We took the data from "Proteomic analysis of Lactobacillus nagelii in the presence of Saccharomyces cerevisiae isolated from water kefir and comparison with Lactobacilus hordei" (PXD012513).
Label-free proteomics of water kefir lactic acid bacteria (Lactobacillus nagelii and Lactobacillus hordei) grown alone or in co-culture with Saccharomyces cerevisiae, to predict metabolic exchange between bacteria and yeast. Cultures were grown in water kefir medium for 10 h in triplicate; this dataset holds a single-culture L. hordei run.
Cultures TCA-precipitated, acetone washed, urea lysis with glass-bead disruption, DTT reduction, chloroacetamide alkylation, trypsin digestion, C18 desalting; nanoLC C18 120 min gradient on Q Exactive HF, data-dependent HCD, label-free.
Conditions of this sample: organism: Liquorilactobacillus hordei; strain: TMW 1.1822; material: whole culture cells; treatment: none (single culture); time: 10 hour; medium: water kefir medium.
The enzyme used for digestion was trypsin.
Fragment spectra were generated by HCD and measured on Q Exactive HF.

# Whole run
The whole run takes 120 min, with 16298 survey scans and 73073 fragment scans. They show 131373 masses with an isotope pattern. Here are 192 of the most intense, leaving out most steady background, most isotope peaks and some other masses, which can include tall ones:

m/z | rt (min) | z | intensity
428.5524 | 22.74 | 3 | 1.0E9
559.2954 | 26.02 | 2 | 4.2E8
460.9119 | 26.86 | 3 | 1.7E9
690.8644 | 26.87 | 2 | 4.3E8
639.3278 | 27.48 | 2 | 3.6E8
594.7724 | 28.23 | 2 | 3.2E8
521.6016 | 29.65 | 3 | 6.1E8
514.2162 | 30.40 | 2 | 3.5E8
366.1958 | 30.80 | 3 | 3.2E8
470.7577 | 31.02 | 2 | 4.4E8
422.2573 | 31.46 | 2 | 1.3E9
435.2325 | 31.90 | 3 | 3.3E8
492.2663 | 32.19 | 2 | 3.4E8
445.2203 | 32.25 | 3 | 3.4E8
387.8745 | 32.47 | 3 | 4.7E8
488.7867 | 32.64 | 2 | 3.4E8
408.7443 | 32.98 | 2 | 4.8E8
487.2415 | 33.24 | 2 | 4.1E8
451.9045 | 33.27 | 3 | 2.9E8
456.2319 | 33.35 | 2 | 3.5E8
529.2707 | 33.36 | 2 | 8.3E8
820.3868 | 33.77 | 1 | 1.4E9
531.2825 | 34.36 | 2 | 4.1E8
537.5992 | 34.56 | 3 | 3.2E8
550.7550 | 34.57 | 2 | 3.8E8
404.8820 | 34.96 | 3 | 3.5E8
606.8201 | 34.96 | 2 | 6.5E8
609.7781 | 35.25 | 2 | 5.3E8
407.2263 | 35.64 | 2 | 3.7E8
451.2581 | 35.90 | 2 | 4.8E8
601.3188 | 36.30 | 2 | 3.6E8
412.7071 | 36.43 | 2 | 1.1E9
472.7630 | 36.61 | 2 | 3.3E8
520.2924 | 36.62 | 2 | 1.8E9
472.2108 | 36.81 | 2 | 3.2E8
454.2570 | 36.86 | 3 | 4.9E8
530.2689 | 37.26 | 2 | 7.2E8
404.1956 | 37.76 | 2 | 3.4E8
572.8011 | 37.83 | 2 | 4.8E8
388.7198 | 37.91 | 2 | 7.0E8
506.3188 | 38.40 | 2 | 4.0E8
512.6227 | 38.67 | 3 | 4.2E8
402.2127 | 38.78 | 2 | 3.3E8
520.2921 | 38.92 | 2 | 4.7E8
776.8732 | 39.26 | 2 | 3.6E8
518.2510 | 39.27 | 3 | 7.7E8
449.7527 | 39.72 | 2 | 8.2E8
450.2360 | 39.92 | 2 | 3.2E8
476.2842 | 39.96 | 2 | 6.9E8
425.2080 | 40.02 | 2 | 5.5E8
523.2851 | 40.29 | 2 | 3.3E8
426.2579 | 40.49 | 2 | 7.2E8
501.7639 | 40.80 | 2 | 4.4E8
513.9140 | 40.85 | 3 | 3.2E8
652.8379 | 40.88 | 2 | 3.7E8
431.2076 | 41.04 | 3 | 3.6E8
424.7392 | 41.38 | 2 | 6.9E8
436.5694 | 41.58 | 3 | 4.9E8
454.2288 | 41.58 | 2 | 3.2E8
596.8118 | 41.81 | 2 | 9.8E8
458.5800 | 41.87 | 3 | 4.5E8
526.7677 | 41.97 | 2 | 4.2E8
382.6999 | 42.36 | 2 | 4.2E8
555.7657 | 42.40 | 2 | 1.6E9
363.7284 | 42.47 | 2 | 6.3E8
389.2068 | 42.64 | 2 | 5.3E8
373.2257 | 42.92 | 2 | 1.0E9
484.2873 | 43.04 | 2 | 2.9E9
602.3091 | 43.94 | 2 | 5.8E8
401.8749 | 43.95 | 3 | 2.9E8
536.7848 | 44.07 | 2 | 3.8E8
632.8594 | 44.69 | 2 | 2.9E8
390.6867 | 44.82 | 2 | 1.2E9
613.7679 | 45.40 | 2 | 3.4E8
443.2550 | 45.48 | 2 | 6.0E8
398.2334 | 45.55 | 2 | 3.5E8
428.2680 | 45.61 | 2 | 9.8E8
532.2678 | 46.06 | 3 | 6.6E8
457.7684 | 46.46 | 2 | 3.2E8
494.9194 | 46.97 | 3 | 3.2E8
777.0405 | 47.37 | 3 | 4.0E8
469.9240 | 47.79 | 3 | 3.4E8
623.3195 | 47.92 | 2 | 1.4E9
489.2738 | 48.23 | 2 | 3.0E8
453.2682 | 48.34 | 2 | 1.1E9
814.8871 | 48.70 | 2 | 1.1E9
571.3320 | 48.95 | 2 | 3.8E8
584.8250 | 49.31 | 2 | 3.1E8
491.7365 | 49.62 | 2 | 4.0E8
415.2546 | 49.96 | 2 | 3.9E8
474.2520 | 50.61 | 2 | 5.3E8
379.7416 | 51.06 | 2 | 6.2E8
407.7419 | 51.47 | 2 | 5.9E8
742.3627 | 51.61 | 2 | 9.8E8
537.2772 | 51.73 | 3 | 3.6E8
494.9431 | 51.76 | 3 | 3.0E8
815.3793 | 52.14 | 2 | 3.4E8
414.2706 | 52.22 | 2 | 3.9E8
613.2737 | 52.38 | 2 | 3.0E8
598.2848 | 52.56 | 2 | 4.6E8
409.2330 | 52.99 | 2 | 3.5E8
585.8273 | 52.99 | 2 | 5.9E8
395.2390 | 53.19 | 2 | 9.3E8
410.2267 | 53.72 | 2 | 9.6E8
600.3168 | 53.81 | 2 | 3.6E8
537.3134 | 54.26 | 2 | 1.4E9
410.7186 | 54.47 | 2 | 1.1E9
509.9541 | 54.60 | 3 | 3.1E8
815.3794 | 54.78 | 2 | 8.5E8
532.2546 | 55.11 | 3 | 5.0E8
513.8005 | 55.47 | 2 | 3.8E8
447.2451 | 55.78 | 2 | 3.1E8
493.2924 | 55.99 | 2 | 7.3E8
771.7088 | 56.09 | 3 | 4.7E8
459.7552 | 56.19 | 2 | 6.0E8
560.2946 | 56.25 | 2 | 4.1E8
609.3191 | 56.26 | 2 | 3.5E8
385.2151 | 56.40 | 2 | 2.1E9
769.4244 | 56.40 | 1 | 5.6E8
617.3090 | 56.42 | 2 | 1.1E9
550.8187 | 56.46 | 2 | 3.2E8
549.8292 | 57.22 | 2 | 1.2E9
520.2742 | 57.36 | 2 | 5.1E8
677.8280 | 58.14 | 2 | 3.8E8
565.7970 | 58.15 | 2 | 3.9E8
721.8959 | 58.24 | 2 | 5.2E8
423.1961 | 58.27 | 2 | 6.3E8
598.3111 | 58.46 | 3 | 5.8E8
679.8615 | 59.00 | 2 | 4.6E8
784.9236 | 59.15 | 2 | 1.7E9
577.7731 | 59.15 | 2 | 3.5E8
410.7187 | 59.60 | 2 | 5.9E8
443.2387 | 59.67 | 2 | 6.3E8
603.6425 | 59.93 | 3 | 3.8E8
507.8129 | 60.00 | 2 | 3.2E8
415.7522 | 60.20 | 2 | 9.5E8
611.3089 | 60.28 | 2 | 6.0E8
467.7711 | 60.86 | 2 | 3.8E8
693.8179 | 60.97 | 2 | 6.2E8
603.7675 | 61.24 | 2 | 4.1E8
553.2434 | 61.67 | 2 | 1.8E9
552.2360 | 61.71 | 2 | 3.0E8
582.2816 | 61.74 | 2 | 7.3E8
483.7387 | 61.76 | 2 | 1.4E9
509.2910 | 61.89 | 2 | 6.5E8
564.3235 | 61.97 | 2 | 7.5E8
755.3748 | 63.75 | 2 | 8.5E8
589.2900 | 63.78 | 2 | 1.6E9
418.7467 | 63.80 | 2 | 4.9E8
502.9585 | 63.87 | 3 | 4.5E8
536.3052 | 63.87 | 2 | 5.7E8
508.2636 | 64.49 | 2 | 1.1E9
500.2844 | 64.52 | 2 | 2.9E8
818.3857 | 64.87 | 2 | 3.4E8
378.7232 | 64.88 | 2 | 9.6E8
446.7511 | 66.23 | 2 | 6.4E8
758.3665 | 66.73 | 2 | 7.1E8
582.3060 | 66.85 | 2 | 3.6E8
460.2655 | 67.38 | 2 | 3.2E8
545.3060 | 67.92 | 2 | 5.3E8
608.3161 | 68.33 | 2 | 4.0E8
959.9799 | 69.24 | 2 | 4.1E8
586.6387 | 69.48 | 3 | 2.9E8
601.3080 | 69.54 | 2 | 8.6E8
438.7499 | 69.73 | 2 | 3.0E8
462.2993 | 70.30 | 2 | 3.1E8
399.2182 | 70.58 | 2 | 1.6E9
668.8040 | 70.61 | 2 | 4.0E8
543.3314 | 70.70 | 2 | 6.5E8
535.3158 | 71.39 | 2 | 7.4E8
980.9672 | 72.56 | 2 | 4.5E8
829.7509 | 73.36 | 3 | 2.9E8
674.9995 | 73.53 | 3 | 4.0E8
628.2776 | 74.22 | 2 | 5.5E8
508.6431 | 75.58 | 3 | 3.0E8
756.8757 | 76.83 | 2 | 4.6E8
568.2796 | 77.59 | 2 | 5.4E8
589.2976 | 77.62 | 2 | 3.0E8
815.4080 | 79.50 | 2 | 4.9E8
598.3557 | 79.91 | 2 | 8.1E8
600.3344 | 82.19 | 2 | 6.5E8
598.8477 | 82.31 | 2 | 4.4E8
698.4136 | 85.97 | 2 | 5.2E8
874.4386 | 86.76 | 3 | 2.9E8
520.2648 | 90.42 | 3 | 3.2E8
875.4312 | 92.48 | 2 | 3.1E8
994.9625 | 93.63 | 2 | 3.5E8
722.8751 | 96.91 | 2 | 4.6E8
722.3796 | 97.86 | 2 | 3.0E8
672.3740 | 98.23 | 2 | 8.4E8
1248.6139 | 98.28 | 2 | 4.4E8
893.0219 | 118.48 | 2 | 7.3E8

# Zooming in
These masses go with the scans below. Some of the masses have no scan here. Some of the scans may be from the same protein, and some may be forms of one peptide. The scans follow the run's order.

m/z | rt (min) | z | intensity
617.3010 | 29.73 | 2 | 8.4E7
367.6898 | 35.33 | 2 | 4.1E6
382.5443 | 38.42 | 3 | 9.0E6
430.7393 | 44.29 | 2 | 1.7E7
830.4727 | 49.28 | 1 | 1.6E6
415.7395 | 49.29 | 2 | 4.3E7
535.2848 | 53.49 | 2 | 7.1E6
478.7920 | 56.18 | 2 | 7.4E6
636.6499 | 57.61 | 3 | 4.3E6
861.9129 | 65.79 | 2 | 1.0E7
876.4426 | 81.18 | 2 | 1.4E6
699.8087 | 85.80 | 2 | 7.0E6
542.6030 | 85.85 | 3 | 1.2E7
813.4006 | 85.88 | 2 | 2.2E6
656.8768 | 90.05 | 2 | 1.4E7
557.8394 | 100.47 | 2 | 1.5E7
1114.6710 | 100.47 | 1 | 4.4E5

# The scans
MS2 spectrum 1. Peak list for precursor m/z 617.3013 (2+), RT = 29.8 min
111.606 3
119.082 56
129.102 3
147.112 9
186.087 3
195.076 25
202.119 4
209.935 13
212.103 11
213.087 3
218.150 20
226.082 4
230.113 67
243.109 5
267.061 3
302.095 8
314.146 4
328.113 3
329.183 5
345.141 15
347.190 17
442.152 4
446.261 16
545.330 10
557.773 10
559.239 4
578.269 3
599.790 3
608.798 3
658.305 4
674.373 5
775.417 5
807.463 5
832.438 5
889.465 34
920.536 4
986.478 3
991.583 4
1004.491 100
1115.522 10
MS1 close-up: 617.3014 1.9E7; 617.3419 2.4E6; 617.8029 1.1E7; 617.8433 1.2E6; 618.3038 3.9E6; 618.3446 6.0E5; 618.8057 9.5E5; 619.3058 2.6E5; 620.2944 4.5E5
Annotation: -
ID: no confident match

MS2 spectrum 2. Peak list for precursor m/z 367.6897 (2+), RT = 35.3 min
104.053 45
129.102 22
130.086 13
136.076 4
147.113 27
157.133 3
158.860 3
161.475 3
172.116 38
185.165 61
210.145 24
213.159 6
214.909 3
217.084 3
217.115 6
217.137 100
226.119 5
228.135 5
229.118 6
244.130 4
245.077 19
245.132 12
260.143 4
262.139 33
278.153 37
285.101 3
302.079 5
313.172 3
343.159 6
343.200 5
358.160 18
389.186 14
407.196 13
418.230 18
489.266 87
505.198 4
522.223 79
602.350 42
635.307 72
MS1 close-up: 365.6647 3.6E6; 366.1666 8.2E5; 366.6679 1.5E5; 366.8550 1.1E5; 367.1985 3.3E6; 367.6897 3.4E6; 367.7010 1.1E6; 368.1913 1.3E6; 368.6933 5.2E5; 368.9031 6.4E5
Annotation: -
ID: unknown

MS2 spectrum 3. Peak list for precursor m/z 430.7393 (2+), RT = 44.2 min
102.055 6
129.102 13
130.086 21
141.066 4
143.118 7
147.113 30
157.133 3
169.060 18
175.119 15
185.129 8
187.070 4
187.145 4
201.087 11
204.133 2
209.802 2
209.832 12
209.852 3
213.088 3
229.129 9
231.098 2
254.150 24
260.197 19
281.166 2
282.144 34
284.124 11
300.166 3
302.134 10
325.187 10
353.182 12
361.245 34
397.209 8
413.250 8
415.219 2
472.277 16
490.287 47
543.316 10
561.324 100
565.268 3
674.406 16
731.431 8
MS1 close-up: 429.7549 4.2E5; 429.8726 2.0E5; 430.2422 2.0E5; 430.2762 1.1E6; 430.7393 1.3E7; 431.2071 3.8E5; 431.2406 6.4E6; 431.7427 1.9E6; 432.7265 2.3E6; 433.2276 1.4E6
Annotation: y1 +K (147.113) | y2 +I (260.197) | y3 +T (361.245) | y4 +E (490.287) | y5 +A (561.324) | y5²⁺ (281.166) | y6 +L (674.406) | y7 +G (731.431) | b2 +EG (187.070) | y1-H2O (129.102) | y1-NH3 (130.086) | y4-H2O (472.277) | y5-H2O (543.316) | b2-H2O (169.060) | b3-H2O (282.144) | b4-H2O (353.182) | a1 (102.055) | int(LA-CO) (157.133) | int(LA) (185.129) | int(AE) (201.087) | int(ET-H2O) (213.088) | int(ET) (231.098) | int(AET-H2O) (284.124) | int(AET) (302.134) | int(LAET) (415.219)
ID: EGLAETIK
Match probability: 0.99
Source protein: dTDP-glucose 4,6-dehydratase (BSQ49_04020, A0A3Q8CK14, Liquorilactobacillus hordei)

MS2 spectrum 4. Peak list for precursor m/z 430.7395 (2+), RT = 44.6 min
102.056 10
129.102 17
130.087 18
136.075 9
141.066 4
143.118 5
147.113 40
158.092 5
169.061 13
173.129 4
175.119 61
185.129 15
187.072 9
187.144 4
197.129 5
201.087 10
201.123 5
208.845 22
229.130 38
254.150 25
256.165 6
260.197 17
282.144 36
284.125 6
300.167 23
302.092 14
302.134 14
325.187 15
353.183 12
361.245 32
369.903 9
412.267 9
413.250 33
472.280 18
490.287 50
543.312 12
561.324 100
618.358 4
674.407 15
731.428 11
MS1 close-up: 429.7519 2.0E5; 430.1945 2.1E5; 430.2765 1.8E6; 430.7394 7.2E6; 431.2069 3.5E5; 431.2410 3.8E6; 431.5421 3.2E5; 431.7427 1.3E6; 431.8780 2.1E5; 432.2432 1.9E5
Same precursor as scan 3 and at about the same time. Shared peaks include that scan's b2, y1, y2, y3, y4, y5, y6 and y7.
Annotation: y1 +K (147.113) | y2 +I (260.197) | y3 +T (361.245) | y4 +E (490.287) | y5 +A (561.324) | y6 +L (674.407) | y7 +G (731.428) | b2 +EG (187.072) | y1-H2O (129.102) | y1-NH3 (130.087) | y4-H2O (472.280) | y5-H2O (543.312) | b2-H2O (169.061) | b3-H2O (282.144) | b4-H2O (353.183) | a1 (102.056) | int(LA) (185.129) | int(AE) (201.087) | int(AET-H2O) (284.125) | int(AET) (302.134)
ID: EGLAETIK
Match probability: 0.99
Source protein: dTDP-glucose 4,6-dehydratase (BSQ49_04020, A0A3Q8CK14, Liquorilactobacillus hordei)

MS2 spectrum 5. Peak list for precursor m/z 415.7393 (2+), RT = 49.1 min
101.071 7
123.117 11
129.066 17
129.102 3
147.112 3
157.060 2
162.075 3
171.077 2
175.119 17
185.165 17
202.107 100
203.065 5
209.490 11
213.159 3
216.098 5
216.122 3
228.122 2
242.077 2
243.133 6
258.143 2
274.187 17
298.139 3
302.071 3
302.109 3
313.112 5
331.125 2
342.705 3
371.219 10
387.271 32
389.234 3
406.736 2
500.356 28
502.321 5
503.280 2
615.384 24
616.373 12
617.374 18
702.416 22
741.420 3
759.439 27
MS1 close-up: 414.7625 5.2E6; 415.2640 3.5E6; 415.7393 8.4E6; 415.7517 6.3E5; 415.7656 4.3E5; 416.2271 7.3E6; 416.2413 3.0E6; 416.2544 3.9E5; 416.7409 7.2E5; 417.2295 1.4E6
Annotation: y1 +R (175.119) | y2 +V (274.187) | y3 +L (387.271) | y4 +L (500.356) | y5 +D (615.384) | y6 +S (702.416) | y7 +G (759.439) | b2 +AG (129.066) | b3 +S (216.098) | b4 +D (331.125) | y6-H2O²⁺ (342.705) | y7-H2O (741.420) | y7-H2O²⁺ (371.219) | b4-H2O (313.112) | a2 (101.071) | precursor-H2O²⁺ (406.736) | int(LV-CO) (185.165) | int(SD) (203.065) | int(LV) (213.159)
ID: AGSDLLVR
Match probability: 0.99
Source protein: dTDP-glucose 4,6-dehydratase (BSQ49_04020, A0A3Q8CK14, Liquorilactobacillus hordei)

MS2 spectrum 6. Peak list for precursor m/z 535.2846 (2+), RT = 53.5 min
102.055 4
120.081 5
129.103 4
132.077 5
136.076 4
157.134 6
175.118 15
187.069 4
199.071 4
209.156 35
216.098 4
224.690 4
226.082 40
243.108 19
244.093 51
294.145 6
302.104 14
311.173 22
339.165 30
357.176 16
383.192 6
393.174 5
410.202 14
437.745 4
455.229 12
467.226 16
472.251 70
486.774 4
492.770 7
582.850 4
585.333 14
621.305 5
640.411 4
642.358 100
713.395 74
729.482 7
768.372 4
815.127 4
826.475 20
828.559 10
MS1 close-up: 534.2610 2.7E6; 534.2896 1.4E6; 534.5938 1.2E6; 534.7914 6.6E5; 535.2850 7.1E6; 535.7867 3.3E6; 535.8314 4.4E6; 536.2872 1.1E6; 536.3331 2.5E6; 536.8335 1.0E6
Annotation: y1 +R (175.118) | y4 +PAE (472.251) | y5 +L (585.333) | y6 +G (642.358) | y7 +A (713.395) | y8 +L (826.475) | b2 +EN (244.093) | b3 +L (357.176) | y4-NH3 (455.229) | b2-H2O (226.082) | b3-H2O (339.165) | b4-H2O (410.202) | b5-H2O (467.226) | a1 (102.055) | a2 (216.098)
ID: ENLAGLPAER
Match probability: 0.99
Source protein: dTDP-glucose 4,6-dehydratase (BSQ49_04020, A0A3Q8CK14, Liquorilactobacillus hordei)

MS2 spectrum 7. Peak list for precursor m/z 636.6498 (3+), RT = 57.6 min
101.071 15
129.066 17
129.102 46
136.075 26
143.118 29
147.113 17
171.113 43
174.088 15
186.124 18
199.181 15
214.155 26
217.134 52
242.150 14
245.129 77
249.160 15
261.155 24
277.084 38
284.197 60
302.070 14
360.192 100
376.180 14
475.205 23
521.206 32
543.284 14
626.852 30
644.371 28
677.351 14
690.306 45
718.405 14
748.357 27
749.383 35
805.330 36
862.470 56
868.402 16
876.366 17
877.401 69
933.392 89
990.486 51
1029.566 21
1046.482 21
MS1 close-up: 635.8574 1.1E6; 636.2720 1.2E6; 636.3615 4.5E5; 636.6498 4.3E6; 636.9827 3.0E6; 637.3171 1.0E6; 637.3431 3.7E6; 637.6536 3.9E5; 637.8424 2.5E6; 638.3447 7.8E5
Annotation: y1 +K (147.113) | y2 +N (261.155) | y3 +D (376.180) | y6 +GEQ (690.306) | y7 +D (805.330) | y8 +A (876.366) | y9 +G (933.392) | y10 +I (1046.482) | b2 +GK (186.124) | b7 (749.383) | b8 +L (862.470) | y1-H2O (129.102) | int(IGA) (242.150) | imm. Q (101.071) | imm. Y (136.075)
ID: GKIGETYLIGADGEQDNK
Match probability: 0.99
Source protein: dTDP-glucose 4,6-dehydratase (BSQ49_04020, A0A3Q8CK14, Liquorilactobacillus hordei)
Likely interfering peptide: GIILEDTAQGTR (2+), giving b2 (171.113) | b3 (284.197) | y7 (748.357) | y8 (877.401) | y9 (990.486)

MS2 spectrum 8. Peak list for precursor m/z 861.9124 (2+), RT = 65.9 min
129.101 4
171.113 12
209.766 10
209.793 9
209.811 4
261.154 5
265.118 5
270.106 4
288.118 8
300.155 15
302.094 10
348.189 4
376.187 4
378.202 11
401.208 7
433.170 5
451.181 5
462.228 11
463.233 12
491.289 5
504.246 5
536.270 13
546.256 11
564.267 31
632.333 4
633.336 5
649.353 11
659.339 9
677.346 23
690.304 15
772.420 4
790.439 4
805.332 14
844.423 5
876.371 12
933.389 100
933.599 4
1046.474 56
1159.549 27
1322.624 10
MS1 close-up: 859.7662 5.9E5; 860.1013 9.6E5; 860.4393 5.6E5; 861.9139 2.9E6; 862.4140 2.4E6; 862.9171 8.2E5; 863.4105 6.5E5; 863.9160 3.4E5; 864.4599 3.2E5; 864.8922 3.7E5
Compared with scan 7, the neutral mass is about 185.12 Da lighter. Shared peaks include that scan's y2, y3, y6, y7, y8, y9 and y10. Shifted by that mass: scan 7's b7 to 564.267 (b5 here), b8 to 677.346 (b6 here).
Annotation: y2 +NK (261.154) | y3 +D (376.187) | y4 +Q (504.246) | y6 +GE (690.304) | y7 +D (805.332) | y8 +A (876.371) | y9 +G (933.389) | y10 +I (1046.474) | y11 +L (1159.549) | y12 +Y (1322.624) | b2 +IG (171.113) | b3 +E (300.155) | b4 +T (401.208) | b5 +Y (564.267) | b6 +L (677.346) | b7 +I (790.439) | y1-H2O (129.101) | b5-H2O (546.256) | b6-H2O (659.339) | b7-H2O (772.420) | a5 (536.270) | a6 (649.353) | int(TY) (265.118) | int(GET-H2O) (270.106) | int(GET) (288.118) | int(TYL) (378.202) | int(GETY) (451.181) | int(TYLI) (491.289)
ID: IGETYLIGADGEQDNK
Match probability: 0.99
Source protein: dTDP-glucose 4,6-dehydratase (BSQ49_04020, A0A3Q8CK14, Liquorilactobacillus hordei)

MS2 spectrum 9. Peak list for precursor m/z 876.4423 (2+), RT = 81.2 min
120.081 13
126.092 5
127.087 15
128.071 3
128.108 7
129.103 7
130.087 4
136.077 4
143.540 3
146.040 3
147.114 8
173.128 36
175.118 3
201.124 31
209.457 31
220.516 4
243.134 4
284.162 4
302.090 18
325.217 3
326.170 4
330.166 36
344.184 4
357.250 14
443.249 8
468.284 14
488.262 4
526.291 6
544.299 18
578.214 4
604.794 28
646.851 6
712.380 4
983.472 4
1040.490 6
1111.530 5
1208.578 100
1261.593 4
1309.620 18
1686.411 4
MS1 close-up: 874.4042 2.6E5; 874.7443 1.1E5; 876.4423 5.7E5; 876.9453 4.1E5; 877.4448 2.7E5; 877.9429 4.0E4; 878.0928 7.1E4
Annotation: y1 +R (175.118) | y4 +NQA (488.262) | y8 (983.472) | y9 +G (1040.490) | y10 +A (1111.530) | y11 +P (1208.578) | y11²⁺ (604.794) | y12 +T (1309.620) | b2 +SI (201.124) | b3 +E (330.166) | b4 +L (443.249) | b5 +T (544.299) | b7 +PA (712.380) | b5-H2O (526.291) | a2 (173.128) | int(IE) (243.134) | int(ELT-H2O) (326.170) | int(ELT) (344.184) | imm. F (120.081) | imm. Y (136.077)
ID: SIELTPAGNYFANQAR
Match probability: 0.99
Source protein: LysR family transcriptional regulator (BSQ49_09905, A0A3Q8CZ44, Liquorilactobacillus hordei)

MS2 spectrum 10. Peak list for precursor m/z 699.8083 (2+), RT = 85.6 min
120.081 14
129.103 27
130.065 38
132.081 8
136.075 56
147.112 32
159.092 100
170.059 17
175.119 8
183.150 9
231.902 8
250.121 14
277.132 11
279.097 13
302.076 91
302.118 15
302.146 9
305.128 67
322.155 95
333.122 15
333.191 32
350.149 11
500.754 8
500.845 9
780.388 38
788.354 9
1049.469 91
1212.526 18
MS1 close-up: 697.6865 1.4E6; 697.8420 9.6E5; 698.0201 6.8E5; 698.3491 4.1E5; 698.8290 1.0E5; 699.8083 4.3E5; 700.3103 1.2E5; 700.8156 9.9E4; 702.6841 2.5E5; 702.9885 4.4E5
Annotation: y1 +K (147.112) | y2 +W (333.191) | y8 (1049.469) | y9 +Y (1212.526) | b2 +WY (350.149) | y1-H2O (129.103) | a2 (322.155) | imm. Y (136.075) | imm. W (159.092)
ID: WYSENEAWWK
Match probability: 0.90
Source protein: dTDP-glucose 4,6-dehydratase (BSQ49_04020, A0A3Q8CK14, Liquorilactobacillus hordei)

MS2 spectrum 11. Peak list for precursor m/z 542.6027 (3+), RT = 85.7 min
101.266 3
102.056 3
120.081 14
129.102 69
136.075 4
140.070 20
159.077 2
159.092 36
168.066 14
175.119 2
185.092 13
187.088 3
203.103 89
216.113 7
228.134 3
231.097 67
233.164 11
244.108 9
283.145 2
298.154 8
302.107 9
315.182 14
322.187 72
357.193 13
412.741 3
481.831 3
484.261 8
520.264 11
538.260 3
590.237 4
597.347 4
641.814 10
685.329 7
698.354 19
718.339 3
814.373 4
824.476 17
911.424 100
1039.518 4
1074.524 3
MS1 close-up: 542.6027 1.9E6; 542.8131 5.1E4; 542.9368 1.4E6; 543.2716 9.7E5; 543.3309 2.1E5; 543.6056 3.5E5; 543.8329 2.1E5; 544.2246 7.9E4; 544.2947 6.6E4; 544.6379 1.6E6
Annotation: y1 +R (175.119) | y2 +F (322.187) | y4 +TD (538.260) | y5 +F (685.329) | y6 +E (814.373) | y7 +P (911.424) | y8 +K (1039.518) | y8²⁺ (520.264) | y10²⁺ +GW (641.814) | y11²⁺ +L (698.354) | b2 +TE (231.097) | a2 (203.103) | int(GW-CO) (216.113) | int(GW) (244.108) | int(WK) (315.182) | int(LGW) (357.193) | imm. E (102.056) | imm. F (120.081) | imm. W (159.092)
ID: TELGWKPEFTDFR
Match probability: 0.99
Source protein: dTDP-glucose 4,6-dehydratase (BSQ49_04020, A0A3Q8CK14, Liquorilactobacillus hordei)

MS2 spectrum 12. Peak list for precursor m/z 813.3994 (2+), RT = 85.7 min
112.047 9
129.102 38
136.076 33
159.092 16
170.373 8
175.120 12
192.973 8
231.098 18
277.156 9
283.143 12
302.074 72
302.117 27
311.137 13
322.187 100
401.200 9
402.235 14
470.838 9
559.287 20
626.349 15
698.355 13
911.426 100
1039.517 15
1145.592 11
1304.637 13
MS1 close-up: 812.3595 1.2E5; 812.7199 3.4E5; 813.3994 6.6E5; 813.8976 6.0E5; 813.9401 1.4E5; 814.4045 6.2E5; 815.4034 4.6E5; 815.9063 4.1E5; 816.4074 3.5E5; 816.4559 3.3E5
Same neutral mass as scan 11, at another charge and at about the same time. The peaks in common include scan 11's b2, y1, y2, y7, y8 and y11²⁺.
Annotation: y1 +R (175.120) | y2 +F (322.187) | y7 (911.426) | y8 +K (1039.517) | y11²⁺ +LGW (698.355) | b2 +TE (231.098) | b4 +LG (401.200) | imm. W (159.092)
ID: TELGWKPEFTDFR
Match probability: 0.99
Source protein: dTDP-glucose 4,6-dehydratase (BSQ49_04020, A0A3Q8CK14, Liquorilactobacillus hordei)

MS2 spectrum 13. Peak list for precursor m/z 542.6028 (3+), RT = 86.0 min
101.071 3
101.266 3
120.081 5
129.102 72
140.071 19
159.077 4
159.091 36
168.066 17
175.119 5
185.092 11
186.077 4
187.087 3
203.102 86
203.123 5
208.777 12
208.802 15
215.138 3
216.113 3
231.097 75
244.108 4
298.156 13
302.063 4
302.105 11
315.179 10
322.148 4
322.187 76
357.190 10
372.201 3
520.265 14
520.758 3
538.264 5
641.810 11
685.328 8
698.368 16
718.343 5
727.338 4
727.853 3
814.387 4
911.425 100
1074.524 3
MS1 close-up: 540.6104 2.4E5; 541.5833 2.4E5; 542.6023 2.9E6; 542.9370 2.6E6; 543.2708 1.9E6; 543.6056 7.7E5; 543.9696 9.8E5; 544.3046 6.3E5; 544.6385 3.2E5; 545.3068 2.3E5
The same precursor as scan 11 and at about the same time. The peaks in common include scan 11's y1, y2, y4, y5, y7, y8²⁺, y10²⁺ and y11²⁺.
Annotation: y1 +R (175.119) | y2 +F (322.187) | y4 +TD (538.264) | y5 +F (685.328) | y7 +PE (911.425) | y8²⁺ +K (520.265) | y10²⁺ +GW (641.810) | y11²⁺ +L (698.368) | b2 +TE (231.097) | a2 (203.102) | int(GW-CO) (216.113) | int(GW) (244.108) | int(WK) (315.179) | int(LGW) (357.190) | int(GWK) (372.201) | imm. F (120.081) | imm. W (159.091)
ID: TELGWKPEFTDFR
Match probability: 0.99
Source protein: dTDP-glucose 4,6-dehydratase (BSQ49_04020, A0A3Q8CK14, Liquorilactobacillus hordei)

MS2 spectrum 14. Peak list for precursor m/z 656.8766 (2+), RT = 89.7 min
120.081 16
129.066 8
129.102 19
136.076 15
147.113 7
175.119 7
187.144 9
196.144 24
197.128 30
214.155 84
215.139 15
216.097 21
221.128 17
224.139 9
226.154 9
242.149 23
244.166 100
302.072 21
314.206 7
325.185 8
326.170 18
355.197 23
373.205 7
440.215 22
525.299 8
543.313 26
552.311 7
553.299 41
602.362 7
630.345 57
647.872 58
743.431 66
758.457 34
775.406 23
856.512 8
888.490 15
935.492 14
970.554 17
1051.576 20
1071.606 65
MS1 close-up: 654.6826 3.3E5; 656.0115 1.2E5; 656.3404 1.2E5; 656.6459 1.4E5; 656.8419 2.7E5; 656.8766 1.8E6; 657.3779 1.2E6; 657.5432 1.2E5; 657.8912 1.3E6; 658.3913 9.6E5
Annotation: y1 +K (147.113) | y2 +P (244.166) | y3 +E (373.205) | y5 +GI (543.313) | y6 +S (630.345) | y7 +L (743.431) | y8 +I (856.512) | y9 +N (970.554) | y10 +T (1071.606) | b2 +QI (242.149) | y1-H2O (129.102) | y2-H2O (226.154) | y3-H2O (355.197) | y5-H2O (525.299) | b2-H2O (224.139) | b3-H2O (325.185) | b3-NH3 (326.170) | b4-NH3 (440.215) | b5-H2O (552.311) | b5-NH3 (553.299) | b10-H2O (1051.576) | a2 (214.155) | precursor-H2O²⁺ (647.872) | int(IT-CO) (187.144) | int(IT-H2O) (197.128) | int(IT) (215.139) | int(TN) (216.097) | int(ILS) (314.206)
ID: QITNILSGIEPK
Match probability: 0.99
Source protein: dTDP-glucose 4,6-dehydratase (BSQ49_04020, A0A3Q8CK14, Liquorilactobacillus hordei)

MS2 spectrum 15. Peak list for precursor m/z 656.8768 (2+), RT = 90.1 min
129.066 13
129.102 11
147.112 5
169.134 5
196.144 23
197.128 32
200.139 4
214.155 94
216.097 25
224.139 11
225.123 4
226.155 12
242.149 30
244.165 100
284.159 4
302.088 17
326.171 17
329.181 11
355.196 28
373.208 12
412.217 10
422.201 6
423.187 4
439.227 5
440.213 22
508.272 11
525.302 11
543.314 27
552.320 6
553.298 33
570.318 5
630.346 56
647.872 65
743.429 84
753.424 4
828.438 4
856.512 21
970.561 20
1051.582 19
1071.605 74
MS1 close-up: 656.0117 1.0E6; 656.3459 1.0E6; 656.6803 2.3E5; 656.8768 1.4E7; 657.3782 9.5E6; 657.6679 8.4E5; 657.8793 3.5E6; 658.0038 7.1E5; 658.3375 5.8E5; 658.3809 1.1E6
The same precursor as scan 14 and at about the same time. The peaks in common include that scan's y2, y3, y5, y6, y7, y8, y9 and y10.
Annotation: y1 +K (147.112) | y2 +P (244.165) | y3 +E (373.208) | y5 +GI (543.314) | y6 +S (630.346) | y7 +L (743.429) | y8 +I (856.512) | y9 +N (970.561) | y10 +T (1071.605) | b2 +QI (242.149) | b5 +TNI (570.318) | y1-H2O (129.102) | y2-H2O (226.155) | y3-H2O (355.196) | y5-H2O (525.302) | b2-H2O (224.139) | b2-NH3 (225.123) | b3-NH3 (326.171) | b4-H2O (439.227) | b4-NH3 (440.213) | b5-H2O (552.320) | b5-NH3 (553.298) | b10-H2O (1051.582) | a2 (214.155) | precursor-H2O²⁺ (647.872) | int(TN) (216.097) | int(ITN) (329.181)
ID: QITNILSGIEPK
Match probability: 0.99
Source protein: dTDP-glucose 4,6-dehydratase (BSQ49_04020, A0A3Q8CK14, Liquorilactobacillus hordei)

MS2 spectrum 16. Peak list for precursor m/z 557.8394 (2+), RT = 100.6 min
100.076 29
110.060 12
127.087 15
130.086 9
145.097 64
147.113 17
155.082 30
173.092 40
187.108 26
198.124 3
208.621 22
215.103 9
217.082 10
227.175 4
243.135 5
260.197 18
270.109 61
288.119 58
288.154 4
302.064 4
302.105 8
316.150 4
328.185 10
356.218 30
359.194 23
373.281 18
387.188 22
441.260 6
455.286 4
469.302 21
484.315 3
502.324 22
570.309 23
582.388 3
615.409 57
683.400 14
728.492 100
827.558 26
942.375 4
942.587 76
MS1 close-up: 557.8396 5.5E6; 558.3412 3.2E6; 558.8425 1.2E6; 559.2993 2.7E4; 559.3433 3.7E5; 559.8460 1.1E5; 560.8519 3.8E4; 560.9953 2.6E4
Annotation: y1 +K (147.113) | y2 +I (260.197) | y3 +I (373.281) | y4 +E (502.324) | y5 +L (615.409) | y6 +I (728.492) | y7 +V (827.558) | y8 +D (942.587) | b2 +AT (173.092) | b3 +D (288.119) | b4 +V (387.188) | y1-NH3 (130.086) | y4-H2O (484.315) | b2-H2O (155.082) | b3-H2O (270.109) | a2 (145.097) | a4 (359.194) | int(DV-CO) (187.108) | int(DV) (215.103) | int(TD) (217.082) | int(IL) (227.175) | int(LE) (243.135) | int(TDV) (316.150) | int(DVI) (328.185) | int(ILE) (356.218) | int(VILE) (455.286) | int(ILEI) (469.302)
ID: ATDVILEIIK
Match probability: 0.99
Source protein: Peptidase T (pepT, A0A3Q8CYM1, Liquorilactobacillus hordei)

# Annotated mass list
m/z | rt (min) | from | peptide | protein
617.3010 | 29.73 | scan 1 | unlabelled | -
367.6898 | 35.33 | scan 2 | unlabelled | -
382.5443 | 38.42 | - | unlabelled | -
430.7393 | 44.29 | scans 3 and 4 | EGLAETIK | dTDP-glucose 4,6-dehydratase (A0A3Q8CK14)
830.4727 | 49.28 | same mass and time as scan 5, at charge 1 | AGSDLLVR | dTDP-glucose 4,6-dehydratase (A0A3Q8CK14)
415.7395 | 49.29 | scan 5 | AGSDLLVR | dTDP-glucose 4,6-dehydratase (A0A3Q8CK14)
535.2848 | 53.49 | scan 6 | ENLAGLPAER | dTDP-glucose 4,6-dehydratase (A0A3Q8CK14)
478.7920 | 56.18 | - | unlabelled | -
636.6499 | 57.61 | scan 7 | GKIGETYLIGADGEQDNK | dTDP-glucose 4,6-dehydratase (A0A3Q8CK14)
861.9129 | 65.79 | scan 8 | IGETYLIGADGEQDNK | dTDP-glucose 4,6-dehydratase (A0A3Q8CK14)
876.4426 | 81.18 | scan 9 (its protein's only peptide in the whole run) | SIELTPAGNYFANQAR | LysR family transcriptional regulator (A0A3Q8CZ44) (rests on one peptide)
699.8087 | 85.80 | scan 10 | WYSENEAWWK | dTDP-glucose 4,6-dehydratase (A0A3Q8CK14)
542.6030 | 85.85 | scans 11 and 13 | TELGWKPEFTDFR | dTDP-glucose 4,6-dehydratase (A0A3Q8CK14)
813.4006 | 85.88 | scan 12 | TELGWKPEFTDFR | dTDP-glucose 4,6-dehydratase (A0A3Q8CK14)
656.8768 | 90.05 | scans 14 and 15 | QITNILSGIEPK | dTDP-glucose 4,6-dehydratase (A0A3Q8CK14)
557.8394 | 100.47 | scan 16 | ATDVILEIIK | pepT
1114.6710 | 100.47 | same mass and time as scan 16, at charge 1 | ATDVILEIIK | pepT

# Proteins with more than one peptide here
- Scans 3, 4, 5, 6, 7, 8, 10, 11, 12, 13, 14 and 15: 8 peptides of dTDP-glucose 4,6-dehydratase (BSQ49_04020, A0A3Q8CK14, Liquorilactobacillus hordei). These scans cover residues 43-52, 163-170, 202-213, 241-258 and 297-327 of its 342 residues.